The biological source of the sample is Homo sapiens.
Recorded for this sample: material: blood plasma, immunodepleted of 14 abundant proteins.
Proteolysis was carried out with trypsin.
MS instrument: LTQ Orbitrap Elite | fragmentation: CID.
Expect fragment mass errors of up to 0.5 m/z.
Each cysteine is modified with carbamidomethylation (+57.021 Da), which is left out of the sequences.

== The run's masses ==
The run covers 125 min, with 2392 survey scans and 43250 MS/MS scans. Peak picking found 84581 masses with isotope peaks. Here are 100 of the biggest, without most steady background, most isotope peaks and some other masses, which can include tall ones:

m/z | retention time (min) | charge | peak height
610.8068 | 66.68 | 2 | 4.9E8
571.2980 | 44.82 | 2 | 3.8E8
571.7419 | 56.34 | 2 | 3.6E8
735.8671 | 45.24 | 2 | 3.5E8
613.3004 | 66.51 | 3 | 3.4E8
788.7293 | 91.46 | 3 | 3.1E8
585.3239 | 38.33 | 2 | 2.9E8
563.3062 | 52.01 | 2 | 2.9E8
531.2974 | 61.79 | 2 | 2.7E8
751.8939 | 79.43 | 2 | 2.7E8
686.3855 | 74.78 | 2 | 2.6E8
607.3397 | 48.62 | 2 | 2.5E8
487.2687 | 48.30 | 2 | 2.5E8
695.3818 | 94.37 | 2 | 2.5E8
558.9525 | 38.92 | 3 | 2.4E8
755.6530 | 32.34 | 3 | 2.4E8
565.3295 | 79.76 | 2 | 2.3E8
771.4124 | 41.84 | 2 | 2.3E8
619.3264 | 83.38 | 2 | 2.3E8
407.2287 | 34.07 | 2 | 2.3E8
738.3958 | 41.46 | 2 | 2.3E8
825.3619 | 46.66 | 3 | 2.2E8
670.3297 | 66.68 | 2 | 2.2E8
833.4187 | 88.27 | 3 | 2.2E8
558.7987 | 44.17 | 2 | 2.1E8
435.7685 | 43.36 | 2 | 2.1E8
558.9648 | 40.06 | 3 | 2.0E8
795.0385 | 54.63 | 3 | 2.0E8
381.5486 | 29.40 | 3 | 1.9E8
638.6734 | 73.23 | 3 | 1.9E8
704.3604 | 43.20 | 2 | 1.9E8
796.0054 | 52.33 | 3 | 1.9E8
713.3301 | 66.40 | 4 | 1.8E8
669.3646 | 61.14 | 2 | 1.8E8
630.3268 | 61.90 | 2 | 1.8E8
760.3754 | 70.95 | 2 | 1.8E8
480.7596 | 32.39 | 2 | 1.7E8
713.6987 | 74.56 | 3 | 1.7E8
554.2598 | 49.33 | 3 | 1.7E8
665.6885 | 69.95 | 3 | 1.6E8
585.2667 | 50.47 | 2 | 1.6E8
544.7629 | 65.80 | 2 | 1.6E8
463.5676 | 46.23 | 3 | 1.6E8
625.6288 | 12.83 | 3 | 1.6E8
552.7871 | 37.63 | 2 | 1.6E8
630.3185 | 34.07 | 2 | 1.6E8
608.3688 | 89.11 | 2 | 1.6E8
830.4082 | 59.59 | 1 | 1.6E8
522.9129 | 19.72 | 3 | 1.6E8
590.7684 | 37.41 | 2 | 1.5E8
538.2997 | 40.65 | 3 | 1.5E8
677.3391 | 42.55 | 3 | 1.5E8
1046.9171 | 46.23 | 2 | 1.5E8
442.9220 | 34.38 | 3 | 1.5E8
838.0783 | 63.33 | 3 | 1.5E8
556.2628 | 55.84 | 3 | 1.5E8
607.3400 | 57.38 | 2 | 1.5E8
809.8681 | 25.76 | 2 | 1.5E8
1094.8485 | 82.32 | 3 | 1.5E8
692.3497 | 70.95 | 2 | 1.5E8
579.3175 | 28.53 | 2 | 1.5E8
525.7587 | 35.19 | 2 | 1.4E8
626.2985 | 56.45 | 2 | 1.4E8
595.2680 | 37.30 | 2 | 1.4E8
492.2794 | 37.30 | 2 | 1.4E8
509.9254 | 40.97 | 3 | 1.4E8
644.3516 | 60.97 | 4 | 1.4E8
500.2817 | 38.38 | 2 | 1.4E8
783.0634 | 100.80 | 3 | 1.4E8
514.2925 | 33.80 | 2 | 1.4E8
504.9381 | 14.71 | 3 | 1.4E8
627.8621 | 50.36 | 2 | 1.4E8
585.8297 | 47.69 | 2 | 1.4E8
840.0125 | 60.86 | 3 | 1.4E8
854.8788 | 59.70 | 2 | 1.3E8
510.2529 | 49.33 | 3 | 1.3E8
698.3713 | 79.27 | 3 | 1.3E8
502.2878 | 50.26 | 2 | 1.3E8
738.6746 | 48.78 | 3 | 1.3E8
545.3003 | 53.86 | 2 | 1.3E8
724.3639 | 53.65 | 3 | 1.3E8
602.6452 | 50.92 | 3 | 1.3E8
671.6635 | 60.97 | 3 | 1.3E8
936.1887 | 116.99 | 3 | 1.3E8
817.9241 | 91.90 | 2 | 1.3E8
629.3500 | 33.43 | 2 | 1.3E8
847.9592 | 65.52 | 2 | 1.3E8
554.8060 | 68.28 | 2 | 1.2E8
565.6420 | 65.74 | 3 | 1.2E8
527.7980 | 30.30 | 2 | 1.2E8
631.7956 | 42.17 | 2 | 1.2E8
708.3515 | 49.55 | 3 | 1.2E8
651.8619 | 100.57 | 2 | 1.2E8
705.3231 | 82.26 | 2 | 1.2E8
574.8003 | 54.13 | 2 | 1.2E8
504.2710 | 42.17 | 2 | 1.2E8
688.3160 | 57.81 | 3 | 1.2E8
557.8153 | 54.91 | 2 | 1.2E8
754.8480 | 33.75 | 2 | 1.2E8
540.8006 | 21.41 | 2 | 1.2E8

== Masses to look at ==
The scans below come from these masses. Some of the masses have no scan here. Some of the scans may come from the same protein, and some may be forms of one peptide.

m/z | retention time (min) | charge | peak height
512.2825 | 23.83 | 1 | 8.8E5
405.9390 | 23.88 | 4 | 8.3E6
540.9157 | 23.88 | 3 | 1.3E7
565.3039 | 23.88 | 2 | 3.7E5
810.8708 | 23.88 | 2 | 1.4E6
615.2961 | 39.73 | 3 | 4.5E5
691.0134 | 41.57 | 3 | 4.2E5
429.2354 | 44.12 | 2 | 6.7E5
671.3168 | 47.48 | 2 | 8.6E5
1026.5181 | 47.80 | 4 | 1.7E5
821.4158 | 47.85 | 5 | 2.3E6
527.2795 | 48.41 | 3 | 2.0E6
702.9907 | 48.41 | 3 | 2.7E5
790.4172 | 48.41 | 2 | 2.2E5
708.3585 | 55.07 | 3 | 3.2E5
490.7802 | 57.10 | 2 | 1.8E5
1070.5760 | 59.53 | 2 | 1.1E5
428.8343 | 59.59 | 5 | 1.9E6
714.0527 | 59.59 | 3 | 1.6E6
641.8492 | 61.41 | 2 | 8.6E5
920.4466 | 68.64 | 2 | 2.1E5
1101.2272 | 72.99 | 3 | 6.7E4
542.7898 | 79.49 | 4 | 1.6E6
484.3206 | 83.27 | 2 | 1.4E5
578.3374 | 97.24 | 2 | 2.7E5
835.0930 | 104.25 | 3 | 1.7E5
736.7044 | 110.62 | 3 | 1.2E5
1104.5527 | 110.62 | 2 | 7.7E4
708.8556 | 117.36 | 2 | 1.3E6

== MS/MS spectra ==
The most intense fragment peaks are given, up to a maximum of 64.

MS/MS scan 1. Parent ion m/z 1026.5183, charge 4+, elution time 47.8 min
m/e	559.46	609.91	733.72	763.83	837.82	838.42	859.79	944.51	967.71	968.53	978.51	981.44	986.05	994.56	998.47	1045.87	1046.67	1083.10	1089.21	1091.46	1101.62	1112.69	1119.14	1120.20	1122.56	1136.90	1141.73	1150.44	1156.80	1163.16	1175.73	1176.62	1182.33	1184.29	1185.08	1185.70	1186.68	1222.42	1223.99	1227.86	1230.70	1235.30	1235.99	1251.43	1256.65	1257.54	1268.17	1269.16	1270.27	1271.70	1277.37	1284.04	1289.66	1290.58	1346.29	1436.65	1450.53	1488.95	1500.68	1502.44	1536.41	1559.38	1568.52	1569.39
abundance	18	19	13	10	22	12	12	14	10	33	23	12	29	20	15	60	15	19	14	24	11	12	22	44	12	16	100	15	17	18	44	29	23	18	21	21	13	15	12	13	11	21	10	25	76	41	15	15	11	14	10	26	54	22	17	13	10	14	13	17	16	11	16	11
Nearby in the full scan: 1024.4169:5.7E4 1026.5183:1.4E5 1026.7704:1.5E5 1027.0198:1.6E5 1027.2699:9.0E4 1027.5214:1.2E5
Interpreted peaks: 559.46 y5; 609.91 y11 2+; 968.53 b9; 1045.87 y30 3+; 1119.14 y22 2+; 1141.73 y33 3+; 1175.73 y23 2+; 1256.65 y36 3+; 1289.66 y25 2+ or y37 3+; 1500.68 b29 2+
Top candidate: VHVSEEGTEPEAM[+15.9949]LQVLGPKPALPAGTEDTAKEDAANRK via the M+1 peak, fair or VHVSEEGTEPEAM[+15.9949]LQVLGPKPALPAGTEDTAKEDAAN[+0.9840]RK, speculative
Source protein: Gelsolin (GSN, P06396), if the peptide is right

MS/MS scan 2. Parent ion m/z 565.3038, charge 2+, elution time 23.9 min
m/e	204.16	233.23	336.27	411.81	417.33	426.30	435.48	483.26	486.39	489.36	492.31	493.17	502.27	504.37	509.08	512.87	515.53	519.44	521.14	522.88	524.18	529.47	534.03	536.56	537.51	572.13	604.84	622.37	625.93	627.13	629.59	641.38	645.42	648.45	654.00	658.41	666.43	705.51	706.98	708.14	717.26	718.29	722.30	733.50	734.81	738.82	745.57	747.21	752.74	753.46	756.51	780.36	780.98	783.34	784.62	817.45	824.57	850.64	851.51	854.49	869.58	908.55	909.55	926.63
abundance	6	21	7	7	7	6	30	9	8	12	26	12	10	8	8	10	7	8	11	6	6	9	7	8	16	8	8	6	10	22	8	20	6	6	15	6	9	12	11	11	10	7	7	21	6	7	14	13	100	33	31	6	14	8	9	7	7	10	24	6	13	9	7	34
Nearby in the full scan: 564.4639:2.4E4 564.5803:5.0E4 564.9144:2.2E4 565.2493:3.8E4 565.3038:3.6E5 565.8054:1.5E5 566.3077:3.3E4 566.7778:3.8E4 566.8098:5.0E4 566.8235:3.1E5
Interpreted peaks: 204.16 y2; 233.23 a2; 435.48 y8 2+; 486.39 y5-H2O; 489.36 b4; 504.37 y5; 641.38 y6; 756.51 y7; 851.51 y8-H2O; 869.58 y8; 908.55 b8-H2O; 926.63 b8
Top candidate: FILDHGKDGK, firm
Source protein: Gelsolin (GSN, P06396)

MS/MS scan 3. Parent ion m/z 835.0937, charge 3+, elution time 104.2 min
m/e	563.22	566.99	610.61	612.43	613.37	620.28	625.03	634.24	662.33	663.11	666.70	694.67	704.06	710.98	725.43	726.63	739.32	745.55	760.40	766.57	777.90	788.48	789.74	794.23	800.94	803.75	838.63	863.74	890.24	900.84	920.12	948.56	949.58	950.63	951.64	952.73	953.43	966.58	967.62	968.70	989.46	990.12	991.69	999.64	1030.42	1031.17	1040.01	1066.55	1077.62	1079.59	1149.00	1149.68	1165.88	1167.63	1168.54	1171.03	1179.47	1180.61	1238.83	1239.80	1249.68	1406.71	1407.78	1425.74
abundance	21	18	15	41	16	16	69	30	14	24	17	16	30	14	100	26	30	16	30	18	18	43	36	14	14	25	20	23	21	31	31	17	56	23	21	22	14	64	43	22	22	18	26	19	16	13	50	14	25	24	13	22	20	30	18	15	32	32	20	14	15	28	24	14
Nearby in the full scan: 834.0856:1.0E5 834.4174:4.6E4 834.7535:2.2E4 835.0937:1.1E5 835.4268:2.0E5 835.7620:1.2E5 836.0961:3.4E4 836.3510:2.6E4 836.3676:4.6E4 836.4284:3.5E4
Interpreted peaks: 612.43 y5; 613.37 y5 iso1; 625.03 b10-H2O 2+; 634.24 b10 2+; 662.33 b11 2+; 704.06 b12-H2O 2+; 725.43 y6; 726.63 y6 iso1; 739.32 y19 3+; 760.40 b13-H2O 2+ or a6; 788.48 b6; 838.63 y7; 890.24 b15 2+; 948.56 y8-H2O; 966.58 y8; 967.62 y8 iso1; 989.46 y17 2+; 1040.01 y18 2+; 1066.55 b8; 1079.59 y9; 1167.63 b9; 1168.54 b9 iso1; 1179.47 b20 2+; 1406.71 b12-H2O; 1407.78 b12-H2O iso1
Top candidate: [+27.9949]-LFHTNFYDTVGTIQLINDHVK, fair
Source protein: Kallistatin (SERPINA4, P29622), if the peptide is right

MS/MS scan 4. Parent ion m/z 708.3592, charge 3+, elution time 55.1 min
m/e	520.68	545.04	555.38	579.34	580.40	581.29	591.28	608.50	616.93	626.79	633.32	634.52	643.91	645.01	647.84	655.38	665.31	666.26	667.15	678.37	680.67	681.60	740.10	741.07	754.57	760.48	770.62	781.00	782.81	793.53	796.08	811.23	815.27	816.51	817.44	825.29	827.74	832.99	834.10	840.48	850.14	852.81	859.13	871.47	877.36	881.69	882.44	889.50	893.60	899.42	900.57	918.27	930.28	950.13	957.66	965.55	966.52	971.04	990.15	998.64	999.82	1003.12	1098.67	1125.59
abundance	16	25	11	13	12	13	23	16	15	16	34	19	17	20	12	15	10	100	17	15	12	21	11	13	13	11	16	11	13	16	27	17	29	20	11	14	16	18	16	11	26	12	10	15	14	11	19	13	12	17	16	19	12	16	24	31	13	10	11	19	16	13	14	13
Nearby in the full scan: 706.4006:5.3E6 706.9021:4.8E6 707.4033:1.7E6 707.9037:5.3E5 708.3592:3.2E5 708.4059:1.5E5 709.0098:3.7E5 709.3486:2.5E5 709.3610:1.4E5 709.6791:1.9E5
Interpreted peaks: 581.29 b5; 633.32 y5; 634.52 y5 iso1; 666.26 y11 2+ or y17 3+; 678.37 b6; 850.14 y14 2+ or b15-H2O 2+; 859.13 b15 2+; 899.42 y7; 950.13 y16 2+; 998.64 y8 or y17 2+; 1125.59 b10
Top candidate: [+27.9949]-VPEARPNSM[+15.9949]VVEHPEFLK, fair
Source protein: Gelsolin (GSN, P06396), if the peptide is right

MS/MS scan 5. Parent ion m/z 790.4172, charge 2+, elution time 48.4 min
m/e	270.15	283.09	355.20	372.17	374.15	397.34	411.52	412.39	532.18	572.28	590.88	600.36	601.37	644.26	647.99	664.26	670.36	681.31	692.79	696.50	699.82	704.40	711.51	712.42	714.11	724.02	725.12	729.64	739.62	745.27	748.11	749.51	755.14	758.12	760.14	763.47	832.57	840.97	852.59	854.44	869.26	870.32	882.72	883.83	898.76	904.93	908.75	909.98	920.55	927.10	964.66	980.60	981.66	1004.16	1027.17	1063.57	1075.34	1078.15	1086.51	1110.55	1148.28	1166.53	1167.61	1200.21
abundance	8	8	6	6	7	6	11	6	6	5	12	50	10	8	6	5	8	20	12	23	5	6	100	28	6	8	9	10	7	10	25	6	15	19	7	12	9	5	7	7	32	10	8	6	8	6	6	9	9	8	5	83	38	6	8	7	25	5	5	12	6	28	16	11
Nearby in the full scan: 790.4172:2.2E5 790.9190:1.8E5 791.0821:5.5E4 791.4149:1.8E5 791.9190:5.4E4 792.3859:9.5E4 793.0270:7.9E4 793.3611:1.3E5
Interpreted peaks: 270.15 y2-H2O; 397.34 b4-NH3; 572.28 a6; 600.36 b6; 601.37 b6 iso1; 647.99 y12 2+; 696.50 y13 2+; 711.51 y6; 712.42 y6 iso1; 725.12 y14 2+; 869.26 b9; 870.32 b9 iso1; 980.60 y9; 981.66 y9 iso1; 1166.53 y11; 1167.61 y11 iso1
Top candidate: MGPKGEPGDPVNLLR, firm
Source protein: Ficolin-3 (FCN3, O75636)

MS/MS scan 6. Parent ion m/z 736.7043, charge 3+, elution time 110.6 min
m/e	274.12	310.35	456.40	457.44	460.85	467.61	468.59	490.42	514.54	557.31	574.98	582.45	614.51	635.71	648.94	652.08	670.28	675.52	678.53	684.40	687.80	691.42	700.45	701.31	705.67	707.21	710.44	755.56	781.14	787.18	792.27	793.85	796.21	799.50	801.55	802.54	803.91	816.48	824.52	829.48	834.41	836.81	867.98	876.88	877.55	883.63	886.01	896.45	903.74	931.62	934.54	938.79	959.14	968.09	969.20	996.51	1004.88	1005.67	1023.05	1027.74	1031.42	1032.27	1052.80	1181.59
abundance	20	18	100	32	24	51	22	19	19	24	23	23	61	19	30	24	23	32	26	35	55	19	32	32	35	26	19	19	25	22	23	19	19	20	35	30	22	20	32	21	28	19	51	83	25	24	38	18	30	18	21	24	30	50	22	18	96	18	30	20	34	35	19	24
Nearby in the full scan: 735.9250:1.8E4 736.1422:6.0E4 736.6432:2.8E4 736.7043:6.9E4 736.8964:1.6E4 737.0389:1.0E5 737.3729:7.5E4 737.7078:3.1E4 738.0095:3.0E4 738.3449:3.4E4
Interpreted peaks: 274.12 b2; 456.40 y4; 457.44 y4 iso1; 490.42 b4; 514.54 y9 2+; 557.31 y5; 582.45 b11-H2O 2+; 614.51 y6; 675.52 b12-H2O 2+; 684.40 b12 2+; 687.80 y12 2+; 710.44 y7-H2O; 816.48 y15 2+ or b8-H2O; 834.41 b8; 867.98 b16-H2O 2+; 876.88 b16 2+; 903.74 y17 2+; 968.09 y18 2+; 1027.74 y9; 1031.42 b19 2+; 1181.59 b11
Top candidate: SWESSSGIAEFWINGTPLVK, firm
Source protein: Serum amyloid P-component (APCS, P02743)

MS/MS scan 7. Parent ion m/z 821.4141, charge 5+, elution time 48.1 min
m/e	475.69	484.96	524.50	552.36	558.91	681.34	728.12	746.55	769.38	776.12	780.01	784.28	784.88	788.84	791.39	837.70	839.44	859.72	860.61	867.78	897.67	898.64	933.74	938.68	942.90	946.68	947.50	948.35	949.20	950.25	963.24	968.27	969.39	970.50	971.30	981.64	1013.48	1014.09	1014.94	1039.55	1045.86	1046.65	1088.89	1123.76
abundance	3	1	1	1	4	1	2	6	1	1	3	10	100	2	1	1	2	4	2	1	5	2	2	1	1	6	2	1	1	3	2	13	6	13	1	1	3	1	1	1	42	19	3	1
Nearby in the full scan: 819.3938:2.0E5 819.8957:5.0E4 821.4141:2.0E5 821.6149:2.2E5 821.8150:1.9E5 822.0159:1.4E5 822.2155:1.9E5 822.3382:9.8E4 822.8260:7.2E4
Interpreted peaks: 746.55 y22 3+; 784.28 y23 3+; 897.67 y26 3+; 946.68 y27 3+; 950.25 b9-H2O; 968.27 b9; 969.39 b9 iso1; 970.50 y28 3+; 1045.86 y30 3+
Top candidate: VHVSEEGTEPEAM[+15.9949]LQVLGPKPALPAGTEDTAKEDAANRK via the M+1 peak, good
Source protein: Gelsolin (GSN, P06396)

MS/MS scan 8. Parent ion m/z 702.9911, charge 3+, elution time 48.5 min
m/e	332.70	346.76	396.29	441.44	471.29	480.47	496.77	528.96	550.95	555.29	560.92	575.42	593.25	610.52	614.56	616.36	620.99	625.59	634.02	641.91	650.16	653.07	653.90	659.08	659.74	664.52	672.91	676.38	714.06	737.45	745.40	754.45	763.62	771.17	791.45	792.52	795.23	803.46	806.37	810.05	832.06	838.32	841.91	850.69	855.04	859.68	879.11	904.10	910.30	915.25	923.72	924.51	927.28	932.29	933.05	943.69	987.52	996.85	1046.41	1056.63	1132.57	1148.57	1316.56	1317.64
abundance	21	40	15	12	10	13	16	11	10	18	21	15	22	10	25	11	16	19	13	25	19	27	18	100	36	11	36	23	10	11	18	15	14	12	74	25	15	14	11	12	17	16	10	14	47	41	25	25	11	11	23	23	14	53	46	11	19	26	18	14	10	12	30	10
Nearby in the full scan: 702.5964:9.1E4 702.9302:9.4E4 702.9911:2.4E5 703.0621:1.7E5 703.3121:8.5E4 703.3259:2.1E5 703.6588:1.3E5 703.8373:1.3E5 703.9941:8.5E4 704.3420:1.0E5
Interpreted peaks: 346.76 b5 2+; 396.29 b6 2+; 480.47 b8 2+; 555.29 b4; 610.52 y10 2+; 641.91 y16 3+; 659.08 y11 2+; 659.74 b16 3+; 672.91 b11-H2O 2+; 745.40 y6; 791.45 b6; 792.52 b6 iso1; 795.23 b13 2+; 859.68 b14 2+; 1148.57 y9; 1316.56 y11; 1317.64 y11 iso1
Top candidate: [+27.9949]-RPCLHVPACKDPEEEEL, fair
Source protein: Properdin (CFP, P27918), if the peptide is right

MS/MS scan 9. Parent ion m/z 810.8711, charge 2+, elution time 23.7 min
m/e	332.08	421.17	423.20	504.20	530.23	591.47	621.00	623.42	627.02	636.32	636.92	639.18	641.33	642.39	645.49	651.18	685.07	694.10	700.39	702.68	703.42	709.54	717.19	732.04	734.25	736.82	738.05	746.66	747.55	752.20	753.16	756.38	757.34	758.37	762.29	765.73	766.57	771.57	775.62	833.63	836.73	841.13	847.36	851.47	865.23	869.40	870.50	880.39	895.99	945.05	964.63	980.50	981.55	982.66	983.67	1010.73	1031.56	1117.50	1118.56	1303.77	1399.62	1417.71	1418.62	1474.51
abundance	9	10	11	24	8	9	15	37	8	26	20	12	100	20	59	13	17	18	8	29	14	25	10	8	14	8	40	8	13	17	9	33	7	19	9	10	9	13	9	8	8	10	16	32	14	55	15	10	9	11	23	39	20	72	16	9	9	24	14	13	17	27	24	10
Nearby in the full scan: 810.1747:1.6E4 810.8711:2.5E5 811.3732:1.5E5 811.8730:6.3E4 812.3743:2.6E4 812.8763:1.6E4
Compared with scan 2, the neutral mass is about 491.13 Da heavier. The two peak together, so the shorter may have broken off the longer in the ion source. Shared peaks include that scan's y5, y6, y7 and y8. Shifted by that mass: that scan's b4 to 980.50 (b8 here), b8 to 1417.71 (b12 here).
Interpreted peaks: 332.08 b3; 504.20 y5; 623.42 y6-H2O; 639.18 b5; 641.33 y6; 642.39 y6 iso1; 645.49 y11 2+; 734.25 b6-H2O; 738.05 b13 2+; 752.20 b6; 753.16 b6 iso1; 756.38 y7; 757.34 y7 iso1; 847.36 b7-H2O; 865.23 b7; 869.40 y8; 870.50 y8 iso1; 964.63 y9-H2O; 980.50 b8; 981.55 b8 iso1; 982.66 y9; 983.67 y9 iso1; 1117.50 b9; 1118.56 b9 iso1; 1399.62 b12-H2O; 1417.71 b12; 1418.62 b12 iso1; 1474.51 b13
Top candidate: SEDCFILDHGKDGK, firm
Source protein: Gelsolin (GSN, P06396)

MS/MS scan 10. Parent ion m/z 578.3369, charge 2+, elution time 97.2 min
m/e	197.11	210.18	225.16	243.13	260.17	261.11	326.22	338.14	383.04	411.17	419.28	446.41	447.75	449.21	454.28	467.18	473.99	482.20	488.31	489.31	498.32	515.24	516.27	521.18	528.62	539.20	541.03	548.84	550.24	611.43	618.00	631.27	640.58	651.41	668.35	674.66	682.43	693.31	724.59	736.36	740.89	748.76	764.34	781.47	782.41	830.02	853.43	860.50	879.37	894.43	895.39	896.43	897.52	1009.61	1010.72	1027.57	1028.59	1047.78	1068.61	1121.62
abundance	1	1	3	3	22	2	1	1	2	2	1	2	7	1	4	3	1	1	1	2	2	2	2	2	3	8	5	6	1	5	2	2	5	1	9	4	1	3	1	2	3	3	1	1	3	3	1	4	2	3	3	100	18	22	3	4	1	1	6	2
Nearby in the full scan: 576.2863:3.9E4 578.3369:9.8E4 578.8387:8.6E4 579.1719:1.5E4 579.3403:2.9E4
Interpreted peaks: 243.13 y2-NH3; 260.17 y2; 447.75 y7 2+; 668.35 y5; 879.37 b7-NH3; 894.43 y7; 896.43 b7; 897.52 b7 iso1; 1009.61 b8; 1010.72 b8 iso1
Top candidate: NFIIHRDLK, firm
Source protein: Cyclin-dependent kinase 10 (CDK10, Q15131)

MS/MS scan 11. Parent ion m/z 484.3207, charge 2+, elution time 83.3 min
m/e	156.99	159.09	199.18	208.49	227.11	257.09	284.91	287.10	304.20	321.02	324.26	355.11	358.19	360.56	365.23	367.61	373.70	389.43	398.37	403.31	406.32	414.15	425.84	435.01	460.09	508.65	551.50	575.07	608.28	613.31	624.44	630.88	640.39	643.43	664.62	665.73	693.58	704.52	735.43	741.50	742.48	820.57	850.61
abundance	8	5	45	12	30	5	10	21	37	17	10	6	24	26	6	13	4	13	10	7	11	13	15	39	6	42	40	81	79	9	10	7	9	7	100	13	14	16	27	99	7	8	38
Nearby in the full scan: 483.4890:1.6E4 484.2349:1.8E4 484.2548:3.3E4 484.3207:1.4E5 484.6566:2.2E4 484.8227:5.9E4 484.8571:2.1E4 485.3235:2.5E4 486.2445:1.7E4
Interpreted peaks: 159.09 Imm-W; 199.18 a2; 227.11 b2; 304.20 y2; 403.31 y3; 425.84 b7 2+; 613.31 y5; 664.62 b6; 665.73 b6 iso1; 741.50 y6; 742.48 y6 iso1; 850.61 b7
Top candidate: IIKPLVWV, firm
Source protein: Serum amyloid P-component (APCS, P02743)

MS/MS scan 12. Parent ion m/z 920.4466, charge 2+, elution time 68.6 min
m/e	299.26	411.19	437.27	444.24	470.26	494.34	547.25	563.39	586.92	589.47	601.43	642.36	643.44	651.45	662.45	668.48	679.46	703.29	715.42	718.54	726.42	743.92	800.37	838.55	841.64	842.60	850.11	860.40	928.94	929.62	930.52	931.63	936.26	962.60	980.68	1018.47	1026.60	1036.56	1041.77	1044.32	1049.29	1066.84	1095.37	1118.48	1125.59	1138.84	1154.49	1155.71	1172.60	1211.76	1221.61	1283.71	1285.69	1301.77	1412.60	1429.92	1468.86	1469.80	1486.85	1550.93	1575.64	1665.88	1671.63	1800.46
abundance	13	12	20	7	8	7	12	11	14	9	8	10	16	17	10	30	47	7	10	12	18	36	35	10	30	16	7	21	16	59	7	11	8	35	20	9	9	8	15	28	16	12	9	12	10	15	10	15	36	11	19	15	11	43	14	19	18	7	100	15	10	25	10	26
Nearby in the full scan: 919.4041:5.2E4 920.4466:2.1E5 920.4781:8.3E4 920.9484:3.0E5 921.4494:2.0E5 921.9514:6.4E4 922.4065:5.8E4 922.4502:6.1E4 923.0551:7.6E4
Interpreted peaks: 411.19 b4; 437.27 y3; 586.92 y10 2+; 651.45 b6-NH3 or y11 2+; 662.45 y6-NH3; 668.48 b6; 679.46 y6; 715.42 y12 2+; 743.92 y13 2+; 800.37 y14 2+; 850.11 y15 2+; 929.62 y8; 930.52 y8 iso1; 980.68 b9-H2O; 1026.60 y9-H2O; 1155.71 y10-NH3; 1172.60 y10; 1283.71 y11-H2O; 1301.77 y11; 1429.92 y12; 1486.85 y13; 1550.93 b14; 1665.88 b15
Top candidate: [+27.9949]-IVLGQEQDSYGGKFDR, good
Source protein: Serum amyloid P-component (APCS, P02743)

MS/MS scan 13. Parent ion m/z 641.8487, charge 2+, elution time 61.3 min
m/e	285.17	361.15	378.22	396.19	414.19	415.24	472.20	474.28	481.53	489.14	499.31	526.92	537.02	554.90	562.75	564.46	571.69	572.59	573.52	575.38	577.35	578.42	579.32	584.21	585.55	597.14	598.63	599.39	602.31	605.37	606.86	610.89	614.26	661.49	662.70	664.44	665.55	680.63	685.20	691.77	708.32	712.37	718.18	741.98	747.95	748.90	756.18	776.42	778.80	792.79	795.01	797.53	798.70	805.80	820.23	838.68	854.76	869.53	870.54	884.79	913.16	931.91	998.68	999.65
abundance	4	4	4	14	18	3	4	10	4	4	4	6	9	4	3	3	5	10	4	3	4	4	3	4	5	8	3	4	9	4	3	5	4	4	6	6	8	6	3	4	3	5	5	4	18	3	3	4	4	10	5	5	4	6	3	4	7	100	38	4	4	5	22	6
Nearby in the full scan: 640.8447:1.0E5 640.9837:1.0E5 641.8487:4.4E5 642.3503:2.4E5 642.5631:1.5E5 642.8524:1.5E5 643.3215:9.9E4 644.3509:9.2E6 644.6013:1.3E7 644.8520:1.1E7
Interpreted peaks: 285.17 b3; 361.15 y2; 396.19 b4-H2O; 414.19 b4; 415.24 b4 iso1; 474.28 y3; 602.31 y4; 869.53 y7; 870.54 y7 iso1; 998.68 y8; 999.65 y8 iso1
Top candidate: [+27.9949]-AGKEPGLQIWR, tentative or AGK[+27.9949]EPGLQIWR, speculative
Too few site-determining ions to place the modification firmly.
Source protein: Gelsolin (GSN, P06396)

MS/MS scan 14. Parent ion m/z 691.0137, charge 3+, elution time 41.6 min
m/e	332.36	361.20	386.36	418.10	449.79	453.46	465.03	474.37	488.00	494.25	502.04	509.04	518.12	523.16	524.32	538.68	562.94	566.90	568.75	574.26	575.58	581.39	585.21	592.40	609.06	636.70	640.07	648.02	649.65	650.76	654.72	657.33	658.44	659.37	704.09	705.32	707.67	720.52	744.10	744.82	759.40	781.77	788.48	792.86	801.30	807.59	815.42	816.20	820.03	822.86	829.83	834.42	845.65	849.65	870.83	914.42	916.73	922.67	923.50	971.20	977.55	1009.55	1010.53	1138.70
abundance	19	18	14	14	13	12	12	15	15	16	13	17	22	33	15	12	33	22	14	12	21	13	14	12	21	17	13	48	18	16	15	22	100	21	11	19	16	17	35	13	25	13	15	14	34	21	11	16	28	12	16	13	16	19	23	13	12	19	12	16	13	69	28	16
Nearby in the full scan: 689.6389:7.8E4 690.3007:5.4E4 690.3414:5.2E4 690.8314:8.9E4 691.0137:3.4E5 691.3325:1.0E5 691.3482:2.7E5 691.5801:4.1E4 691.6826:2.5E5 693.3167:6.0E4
Interpreted peaks: 332.36 y3 or b2; 418.10 b6 2+; 523.16 b8-H2O 2+; 575.58 b9 2+; 648.02 b10-H2O 2+; 658.44 y6; 659.37 y6 iso1; 707.67 b11 2+; 720.52 b5; 759.40 y7; 820.03 b13 2+; 834.42 b6; 870.83 y15 2+ or b14 2+; 922.67 y8; 923.50 y8 iso1; 1009.55 y9; 1010.53 y9 iso1; 1138.70 y10
Top candidate: [+27.9949]-FRKPYNVESYTPQTQGK, tentative or FRK[+27.9949]PYNVESYTPQTQGK, speculative
Too few site-determining ions to place the modification firmly.
Source protein: Complement component C8 beta chain (C8B, P07358), if the peptide is right

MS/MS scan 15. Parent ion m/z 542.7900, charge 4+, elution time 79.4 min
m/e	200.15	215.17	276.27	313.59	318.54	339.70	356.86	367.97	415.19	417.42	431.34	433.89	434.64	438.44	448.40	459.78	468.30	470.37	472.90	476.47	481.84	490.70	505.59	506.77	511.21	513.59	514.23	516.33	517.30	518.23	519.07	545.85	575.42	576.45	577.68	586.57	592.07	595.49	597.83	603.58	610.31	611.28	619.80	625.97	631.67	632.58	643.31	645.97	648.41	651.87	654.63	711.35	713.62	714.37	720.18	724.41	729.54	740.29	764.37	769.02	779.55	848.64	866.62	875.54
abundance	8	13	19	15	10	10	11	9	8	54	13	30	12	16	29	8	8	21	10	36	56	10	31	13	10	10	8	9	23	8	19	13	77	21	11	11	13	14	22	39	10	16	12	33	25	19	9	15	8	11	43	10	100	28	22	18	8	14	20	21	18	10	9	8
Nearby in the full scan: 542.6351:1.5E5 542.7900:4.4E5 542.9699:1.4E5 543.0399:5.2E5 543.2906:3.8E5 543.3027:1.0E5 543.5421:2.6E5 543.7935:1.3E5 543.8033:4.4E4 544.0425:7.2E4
Interpreted peaks: 215.17 b2-H2O; 276.27 y2; 481.84 b8 2+; 514.23 y14-H2O 3+; 575.42 y5; 576.45 y5 iso1; 603.58 y16 3+ or y11 2+; 611.28 b5; 651.87 b11 2+; 654.63 y12 2+; 724.41 b6; 779.55 y14 2+; 866.62 y8
Top candidate: [+27.9949]-GFQHLLHTLNLPGHGLETR, tentative
Source protein: Kallistatin (SERPINA4, P29622), if the peptide is right

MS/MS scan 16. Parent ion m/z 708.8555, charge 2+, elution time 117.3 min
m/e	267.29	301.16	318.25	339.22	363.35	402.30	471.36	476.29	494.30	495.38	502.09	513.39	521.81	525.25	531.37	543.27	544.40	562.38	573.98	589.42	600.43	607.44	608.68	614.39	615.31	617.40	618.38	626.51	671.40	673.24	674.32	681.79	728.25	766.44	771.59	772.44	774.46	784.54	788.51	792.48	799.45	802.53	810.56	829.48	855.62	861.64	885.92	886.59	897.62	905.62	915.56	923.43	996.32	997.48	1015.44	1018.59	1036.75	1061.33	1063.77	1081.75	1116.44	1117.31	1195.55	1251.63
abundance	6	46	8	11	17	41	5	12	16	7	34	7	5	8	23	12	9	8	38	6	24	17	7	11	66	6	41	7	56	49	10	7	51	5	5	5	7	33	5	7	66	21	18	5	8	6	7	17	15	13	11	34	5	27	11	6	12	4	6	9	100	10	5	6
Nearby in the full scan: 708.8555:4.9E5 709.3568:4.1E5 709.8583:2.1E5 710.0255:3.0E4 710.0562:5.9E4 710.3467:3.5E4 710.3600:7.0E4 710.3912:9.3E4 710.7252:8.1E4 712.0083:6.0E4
Interpreted peaks: 301.16 y3; 339.22 b2; 402.30 y4; 502.09 b3; 513.39 y5-H2O; 531.37 y5; 600.43 y6-H2O; 615.31 b4; 618.38 y6; 728.25 b5; 799.45 b6; 802.53 y8; 886.59 b7; 897.62 y9-H2O; 915.56 y9; 997.48 b8-H2O; 1015.44 b8; 1116.44 b9; 1117.31 b9 iso1; 1195.55 b10-H2O
Top candidate: [+27.9949]-FYYLIASETPGK, good
Source protein: Kallistatin (SERPINA4, P29622)

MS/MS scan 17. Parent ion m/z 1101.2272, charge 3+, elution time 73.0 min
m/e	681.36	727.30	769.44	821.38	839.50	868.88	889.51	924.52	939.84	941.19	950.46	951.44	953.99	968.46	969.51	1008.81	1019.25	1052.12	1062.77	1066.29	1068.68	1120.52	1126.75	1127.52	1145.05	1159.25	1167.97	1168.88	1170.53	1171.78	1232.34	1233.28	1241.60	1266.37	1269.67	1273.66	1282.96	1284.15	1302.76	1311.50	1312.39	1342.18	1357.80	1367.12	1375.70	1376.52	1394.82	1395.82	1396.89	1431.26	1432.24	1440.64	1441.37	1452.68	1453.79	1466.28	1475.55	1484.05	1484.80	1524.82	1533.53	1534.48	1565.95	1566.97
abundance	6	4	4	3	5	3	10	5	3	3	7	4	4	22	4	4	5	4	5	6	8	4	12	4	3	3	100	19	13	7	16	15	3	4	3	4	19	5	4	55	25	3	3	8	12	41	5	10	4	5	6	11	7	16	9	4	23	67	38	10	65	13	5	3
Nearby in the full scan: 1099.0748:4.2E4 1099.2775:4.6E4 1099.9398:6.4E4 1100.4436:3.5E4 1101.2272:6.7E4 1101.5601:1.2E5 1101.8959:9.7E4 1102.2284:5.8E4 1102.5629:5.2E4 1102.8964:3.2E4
Interpreted peaks: 681.36 b6; 821.38 b8-H2O; 839.50 b8; 889.51 y9; 950.46 b9-H2O; 951.44 b9-H2O iso1; 968.46 b9; 969.51 b9 iso1; 1019.25 y20 2+; 1167.97 y23 2+; 1170.53 y12; 1232.34 y24 2+; 1282.96 y25 2+; 1311.50 y26 2+; 1375.70 y27 2+; 1395.82 y14; 1396.89 y14 iso1; 1440.64 y28 2+; 1452.68 y15; 1453.79 y15 iso1; 1484.05 y29 2+; 1533.53 y30 2+; 1565.95 y16; 1566.97 y16 iso1
Top candidate: VHVSEEGTEPEAMLQVLGPKPALPAGTEDTAK, good
Source protein: Gelsolin (GSN, P06396)

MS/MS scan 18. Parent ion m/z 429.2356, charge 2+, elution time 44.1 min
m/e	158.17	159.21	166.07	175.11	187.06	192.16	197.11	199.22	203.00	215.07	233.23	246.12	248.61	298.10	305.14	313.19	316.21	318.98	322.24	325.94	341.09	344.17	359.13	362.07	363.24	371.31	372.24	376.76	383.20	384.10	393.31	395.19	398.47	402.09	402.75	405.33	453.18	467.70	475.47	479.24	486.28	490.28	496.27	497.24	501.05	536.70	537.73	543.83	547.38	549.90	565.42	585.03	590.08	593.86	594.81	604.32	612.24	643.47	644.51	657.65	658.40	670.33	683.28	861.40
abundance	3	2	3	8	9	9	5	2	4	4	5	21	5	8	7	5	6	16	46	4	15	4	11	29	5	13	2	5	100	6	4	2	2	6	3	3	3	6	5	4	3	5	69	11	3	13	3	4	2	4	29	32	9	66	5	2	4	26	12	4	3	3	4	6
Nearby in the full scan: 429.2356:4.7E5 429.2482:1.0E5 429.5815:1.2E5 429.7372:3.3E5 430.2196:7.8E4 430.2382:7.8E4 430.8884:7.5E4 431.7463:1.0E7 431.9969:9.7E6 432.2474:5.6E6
Interpreted peaks: 158.17 y1-NH3; 175.11 y1; 187.06 a2; 197.11 b2-H2O; 215.07 b2; 246.12 y2; 248.61 y4 2+; 322.24 y5 2+; 344.17 b3-H2O; 362.07 b3; 363.24 b3 iso1; 383.20 y3; 384.10 y3 iso1; 479.24 y4-NH3; 496.27 y4; 497.24 y4 iso1; 612.24 b5; 643.47 y5; 644.51 y5 iso1; 683.28 b6
Top candidate: [+27.9949]-SVFLHAR, fair or S[+27.9949]VFLHAR, speculative
Too few site-determining ions to place the modification firmly.
Source protein: Complement component C8 beta chain (C8B, P07358)

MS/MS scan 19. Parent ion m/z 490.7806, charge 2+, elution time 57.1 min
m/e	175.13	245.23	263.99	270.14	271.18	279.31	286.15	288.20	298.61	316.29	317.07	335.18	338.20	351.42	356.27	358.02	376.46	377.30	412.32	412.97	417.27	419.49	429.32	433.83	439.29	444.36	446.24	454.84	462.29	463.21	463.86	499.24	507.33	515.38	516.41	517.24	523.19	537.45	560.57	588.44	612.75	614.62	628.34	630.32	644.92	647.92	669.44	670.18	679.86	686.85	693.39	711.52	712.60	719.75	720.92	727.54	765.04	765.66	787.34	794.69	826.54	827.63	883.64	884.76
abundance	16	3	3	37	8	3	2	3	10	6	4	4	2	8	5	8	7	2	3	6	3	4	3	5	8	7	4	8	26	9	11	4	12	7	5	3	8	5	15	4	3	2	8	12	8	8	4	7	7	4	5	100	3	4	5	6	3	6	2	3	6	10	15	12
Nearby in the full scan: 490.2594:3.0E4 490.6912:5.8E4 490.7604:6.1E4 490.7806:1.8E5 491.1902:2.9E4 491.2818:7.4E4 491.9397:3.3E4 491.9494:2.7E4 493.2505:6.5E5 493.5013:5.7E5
Interpreted peaks: 175.13 y1; 270.14 b3; 288.20 y2; 515.38 y4; 693.39 b7; 711.52 y6; 712.60 y6 iso1; 826.54 y7; 883.64 y8
Top candidate: PGDPVNLLR, firm
Source protein: Ficolin-3 (FCN3, O75636)

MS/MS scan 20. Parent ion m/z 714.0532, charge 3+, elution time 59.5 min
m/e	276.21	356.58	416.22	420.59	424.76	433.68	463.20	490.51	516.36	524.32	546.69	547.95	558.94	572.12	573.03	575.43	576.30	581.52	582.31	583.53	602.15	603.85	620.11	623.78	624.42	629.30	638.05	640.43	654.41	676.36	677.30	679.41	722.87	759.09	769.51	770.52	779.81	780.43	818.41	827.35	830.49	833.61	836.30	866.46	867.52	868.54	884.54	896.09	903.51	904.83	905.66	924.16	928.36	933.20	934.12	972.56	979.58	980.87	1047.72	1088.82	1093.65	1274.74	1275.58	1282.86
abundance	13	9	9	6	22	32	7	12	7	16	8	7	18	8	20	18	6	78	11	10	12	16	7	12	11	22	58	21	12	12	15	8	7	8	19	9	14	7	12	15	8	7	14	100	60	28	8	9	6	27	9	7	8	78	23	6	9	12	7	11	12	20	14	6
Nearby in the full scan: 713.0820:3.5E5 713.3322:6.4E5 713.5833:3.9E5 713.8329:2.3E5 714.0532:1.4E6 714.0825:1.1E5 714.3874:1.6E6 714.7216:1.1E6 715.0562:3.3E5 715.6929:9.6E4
Interpreted peaks: 276.21 y2; 433.68 y8 2+; 490.51 y9 2+; 524.32 b9 2+; 575.43 y5; 576.30 y5 iso1; 581.52 b10 2+; 603.85 y11 2+; 638.05 b11 2+; 654.41 y12 2+; 679.41 b6-NH3; 722.87 y13 2+; 769.51 y7; 770.52 y7 iso1; 779.81 y14 2+; 833.61 b7; 836.30 y15 2+; 866.46 y8; 867.52 y8 iso1; 904.83 y16 2+; 924.16 b17-H2O 2+; 933.20 b17 2+; 979.58 y9; 1047.72 b9; 1093.65 y10; 1274.74 b11; 1275.58 b11 iso1
Top candidate: GFQHLLHTLNLPGHGLETR, firm
Source protein: Kallistatin (SERPINA4, P29622)

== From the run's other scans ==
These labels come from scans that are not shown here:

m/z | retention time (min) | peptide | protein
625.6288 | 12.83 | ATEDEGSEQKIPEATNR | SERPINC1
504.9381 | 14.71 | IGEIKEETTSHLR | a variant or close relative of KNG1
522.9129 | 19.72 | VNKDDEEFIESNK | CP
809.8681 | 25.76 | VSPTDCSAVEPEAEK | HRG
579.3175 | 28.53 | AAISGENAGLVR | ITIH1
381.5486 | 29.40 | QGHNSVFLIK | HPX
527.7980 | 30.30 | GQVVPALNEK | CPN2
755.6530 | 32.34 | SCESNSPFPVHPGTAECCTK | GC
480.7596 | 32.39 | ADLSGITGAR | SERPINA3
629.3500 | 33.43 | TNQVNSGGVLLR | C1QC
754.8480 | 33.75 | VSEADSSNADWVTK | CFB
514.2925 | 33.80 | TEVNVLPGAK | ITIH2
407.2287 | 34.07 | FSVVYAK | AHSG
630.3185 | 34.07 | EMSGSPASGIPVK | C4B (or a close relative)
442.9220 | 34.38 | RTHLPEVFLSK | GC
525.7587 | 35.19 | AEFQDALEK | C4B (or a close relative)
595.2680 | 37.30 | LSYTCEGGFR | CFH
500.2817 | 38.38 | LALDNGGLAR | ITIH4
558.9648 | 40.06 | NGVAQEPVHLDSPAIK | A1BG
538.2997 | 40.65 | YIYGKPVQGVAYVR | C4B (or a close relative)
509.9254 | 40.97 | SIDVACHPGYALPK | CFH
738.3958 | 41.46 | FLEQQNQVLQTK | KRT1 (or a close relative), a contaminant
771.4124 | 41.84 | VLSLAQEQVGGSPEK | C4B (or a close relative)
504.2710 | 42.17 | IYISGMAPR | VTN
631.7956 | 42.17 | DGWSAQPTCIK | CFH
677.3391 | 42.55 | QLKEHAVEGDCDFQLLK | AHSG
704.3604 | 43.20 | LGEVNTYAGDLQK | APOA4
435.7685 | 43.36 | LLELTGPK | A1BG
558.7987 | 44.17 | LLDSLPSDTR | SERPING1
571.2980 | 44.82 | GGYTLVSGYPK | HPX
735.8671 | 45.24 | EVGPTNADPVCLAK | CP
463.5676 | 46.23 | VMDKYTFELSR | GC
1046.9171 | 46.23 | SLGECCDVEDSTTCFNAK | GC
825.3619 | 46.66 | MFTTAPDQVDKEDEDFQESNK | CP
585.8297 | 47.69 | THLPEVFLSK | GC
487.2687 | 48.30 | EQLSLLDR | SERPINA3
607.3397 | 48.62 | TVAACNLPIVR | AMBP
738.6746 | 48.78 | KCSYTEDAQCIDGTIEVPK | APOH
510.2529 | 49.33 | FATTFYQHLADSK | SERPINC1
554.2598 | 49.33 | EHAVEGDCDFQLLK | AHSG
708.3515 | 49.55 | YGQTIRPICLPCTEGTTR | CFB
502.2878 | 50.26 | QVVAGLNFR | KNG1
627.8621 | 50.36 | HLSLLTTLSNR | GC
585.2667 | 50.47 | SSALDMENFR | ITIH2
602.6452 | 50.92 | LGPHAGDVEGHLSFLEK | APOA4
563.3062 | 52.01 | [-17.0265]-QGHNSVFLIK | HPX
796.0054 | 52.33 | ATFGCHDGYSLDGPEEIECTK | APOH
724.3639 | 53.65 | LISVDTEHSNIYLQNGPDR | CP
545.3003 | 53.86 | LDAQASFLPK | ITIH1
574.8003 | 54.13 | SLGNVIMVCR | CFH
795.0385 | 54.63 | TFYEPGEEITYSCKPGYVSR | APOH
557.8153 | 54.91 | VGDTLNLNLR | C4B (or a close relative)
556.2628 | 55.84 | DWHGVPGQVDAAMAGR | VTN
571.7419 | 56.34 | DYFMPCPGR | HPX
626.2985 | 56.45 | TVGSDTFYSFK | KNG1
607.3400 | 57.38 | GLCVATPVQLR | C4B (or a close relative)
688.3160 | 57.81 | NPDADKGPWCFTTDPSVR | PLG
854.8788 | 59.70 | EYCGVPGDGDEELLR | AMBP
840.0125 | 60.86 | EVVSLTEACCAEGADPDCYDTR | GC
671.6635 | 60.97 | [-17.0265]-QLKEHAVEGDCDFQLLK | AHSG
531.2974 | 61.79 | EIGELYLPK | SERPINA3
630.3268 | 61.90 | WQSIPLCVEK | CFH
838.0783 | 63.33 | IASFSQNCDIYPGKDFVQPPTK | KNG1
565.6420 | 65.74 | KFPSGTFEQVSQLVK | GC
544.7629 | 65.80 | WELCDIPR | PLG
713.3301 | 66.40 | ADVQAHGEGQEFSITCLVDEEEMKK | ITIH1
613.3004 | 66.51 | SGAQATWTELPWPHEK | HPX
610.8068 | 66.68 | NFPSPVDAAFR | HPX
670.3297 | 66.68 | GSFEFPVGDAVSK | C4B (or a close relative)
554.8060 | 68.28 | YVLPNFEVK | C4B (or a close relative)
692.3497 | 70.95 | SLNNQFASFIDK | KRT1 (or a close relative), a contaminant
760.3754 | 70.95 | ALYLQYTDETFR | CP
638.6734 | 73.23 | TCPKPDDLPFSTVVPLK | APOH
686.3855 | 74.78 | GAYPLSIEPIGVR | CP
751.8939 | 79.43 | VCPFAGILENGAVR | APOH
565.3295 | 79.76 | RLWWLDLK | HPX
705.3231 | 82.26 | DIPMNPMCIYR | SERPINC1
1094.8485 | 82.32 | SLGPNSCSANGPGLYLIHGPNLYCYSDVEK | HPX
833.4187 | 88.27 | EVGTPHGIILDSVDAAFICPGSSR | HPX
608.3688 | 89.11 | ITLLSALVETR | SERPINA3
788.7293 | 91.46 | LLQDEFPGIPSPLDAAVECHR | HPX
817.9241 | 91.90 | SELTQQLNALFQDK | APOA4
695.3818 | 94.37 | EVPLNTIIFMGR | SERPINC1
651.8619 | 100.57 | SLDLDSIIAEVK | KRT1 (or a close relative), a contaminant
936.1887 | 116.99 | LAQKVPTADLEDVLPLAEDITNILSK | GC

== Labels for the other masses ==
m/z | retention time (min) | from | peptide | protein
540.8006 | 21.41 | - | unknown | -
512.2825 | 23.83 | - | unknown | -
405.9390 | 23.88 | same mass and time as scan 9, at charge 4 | SEDCFILDHGKDGK | GSN
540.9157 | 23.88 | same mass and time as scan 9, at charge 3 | SEDCFILDHGKDGK | GSN
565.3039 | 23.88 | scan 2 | FILDHGKDGK | GSN
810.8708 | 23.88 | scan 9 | SEDCFILDHGKDGK | GSN
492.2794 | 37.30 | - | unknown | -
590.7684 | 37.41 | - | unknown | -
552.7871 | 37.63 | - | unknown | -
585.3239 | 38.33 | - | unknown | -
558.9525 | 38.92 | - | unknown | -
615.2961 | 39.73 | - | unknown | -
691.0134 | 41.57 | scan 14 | [+27.9949]-FRKPYNVESYTPQTQGK (uncertain) | C8B, if the peptide is right
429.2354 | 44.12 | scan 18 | [+27.9949]-SVFLHAR (site uncertain) | C8B
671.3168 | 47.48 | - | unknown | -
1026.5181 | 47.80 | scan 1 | VHVSEEGTEPEAM[+15.9949]LQVLGPKPALPAGTEDTAKEDAANRK via the M+1 peak (uncertain) | GSN, if the peptide is right
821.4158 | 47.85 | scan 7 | VHVSEEGTEPEAM[+15.9949]LQVLGPKPALPAGTEDTAKEDAANRK via the M+1 peak | GSN
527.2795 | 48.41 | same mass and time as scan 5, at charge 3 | MGPKGEPGDPVNLLR | FCN3
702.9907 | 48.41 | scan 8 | [+27.9949]-RPCLHVPACKDPEEEEL (uncertain) | CFP, if the peptide is right
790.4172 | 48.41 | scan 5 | MGPKGEPGDPVNLLR | FCN3
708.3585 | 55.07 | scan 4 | [+27.9949]-VPEARPNSM[+15.9949]VVEHPEFLK (uncertain) | GSN, if the peptide is right
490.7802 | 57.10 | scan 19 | PGDPVNLLR | FCN3
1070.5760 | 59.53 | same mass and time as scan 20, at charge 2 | GFQHLLHTLNLPGHGLETR | SERPINA4
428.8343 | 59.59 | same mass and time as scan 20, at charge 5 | GFQHLLHTLNLPGHGLETR | SERPINA4
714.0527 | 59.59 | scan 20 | GFQHLLHTLNLPGHGLETR | SERPINA4
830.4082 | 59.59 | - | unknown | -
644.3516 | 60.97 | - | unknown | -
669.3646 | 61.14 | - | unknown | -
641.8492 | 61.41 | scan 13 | [+27.9949]-AGKEPGLQIWR (site uncertain) | GSN
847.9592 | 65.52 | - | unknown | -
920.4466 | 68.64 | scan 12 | [+27.9949]-IVLGQEQDSYGGKFDR | APCS
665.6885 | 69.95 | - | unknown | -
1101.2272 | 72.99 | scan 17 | VHVSEEGTEPEAMLQVLGPKPALPAGTEDTAK | GSN
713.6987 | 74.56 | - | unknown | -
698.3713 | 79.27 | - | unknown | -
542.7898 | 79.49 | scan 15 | [+27.9949]-GFQHLLHTLNLPGHGLETR (only a guess) | SERPINA4, if the peptide is right
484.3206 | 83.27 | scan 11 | IIKPLVWV | APCS
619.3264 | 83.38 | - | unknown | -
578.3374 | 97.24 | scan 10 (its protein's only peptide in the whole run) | NFIIHRDLK | CDK10 (rests on one peptide)
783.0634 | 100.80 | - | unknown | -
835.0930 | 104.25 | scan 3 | [+27.9949]-LFHTNFYDTVGTIQLINDHVK (uncertain) | SERPINA4, if the peptide is right
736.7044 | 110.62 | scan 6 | SWESSSGIAEFWINGTPLVK | APCS
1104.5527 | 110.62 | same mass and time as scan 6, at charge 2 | SWESSSGIAEFWINGTPLVK | APCS
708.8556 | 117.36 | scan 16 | [+27.9949]-FYYLIASETPGK | SERPINA4

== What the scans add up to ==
- Scans 2, 7, 9, 13 and 17: 5 peptides of Gelsolin (GSN, P06396). These scans cover residues 62-72, 258-296 and 328-341 of its 782 residues. Scans 1 and 4 may belong here too.
- Scans 5 and 19: 2 peptides of Ficolin-3 (FCN3, O75636). These scans cover residues 71-85 of its 299 residues.
- Scans 6, 11 and 12: 3 peptides of Serum amyloid P-component (APCS, P02743). These scans cover residues 116-135, 150-165 and 216-223 of its 223 residues.
- Scans 16 and 20: 2 peptides of Kallistatin (SERPINA4, P29622). These scans cover residues 62-73 and 120-138 of its 427 residues. Scans 3 and 15 may belong here too.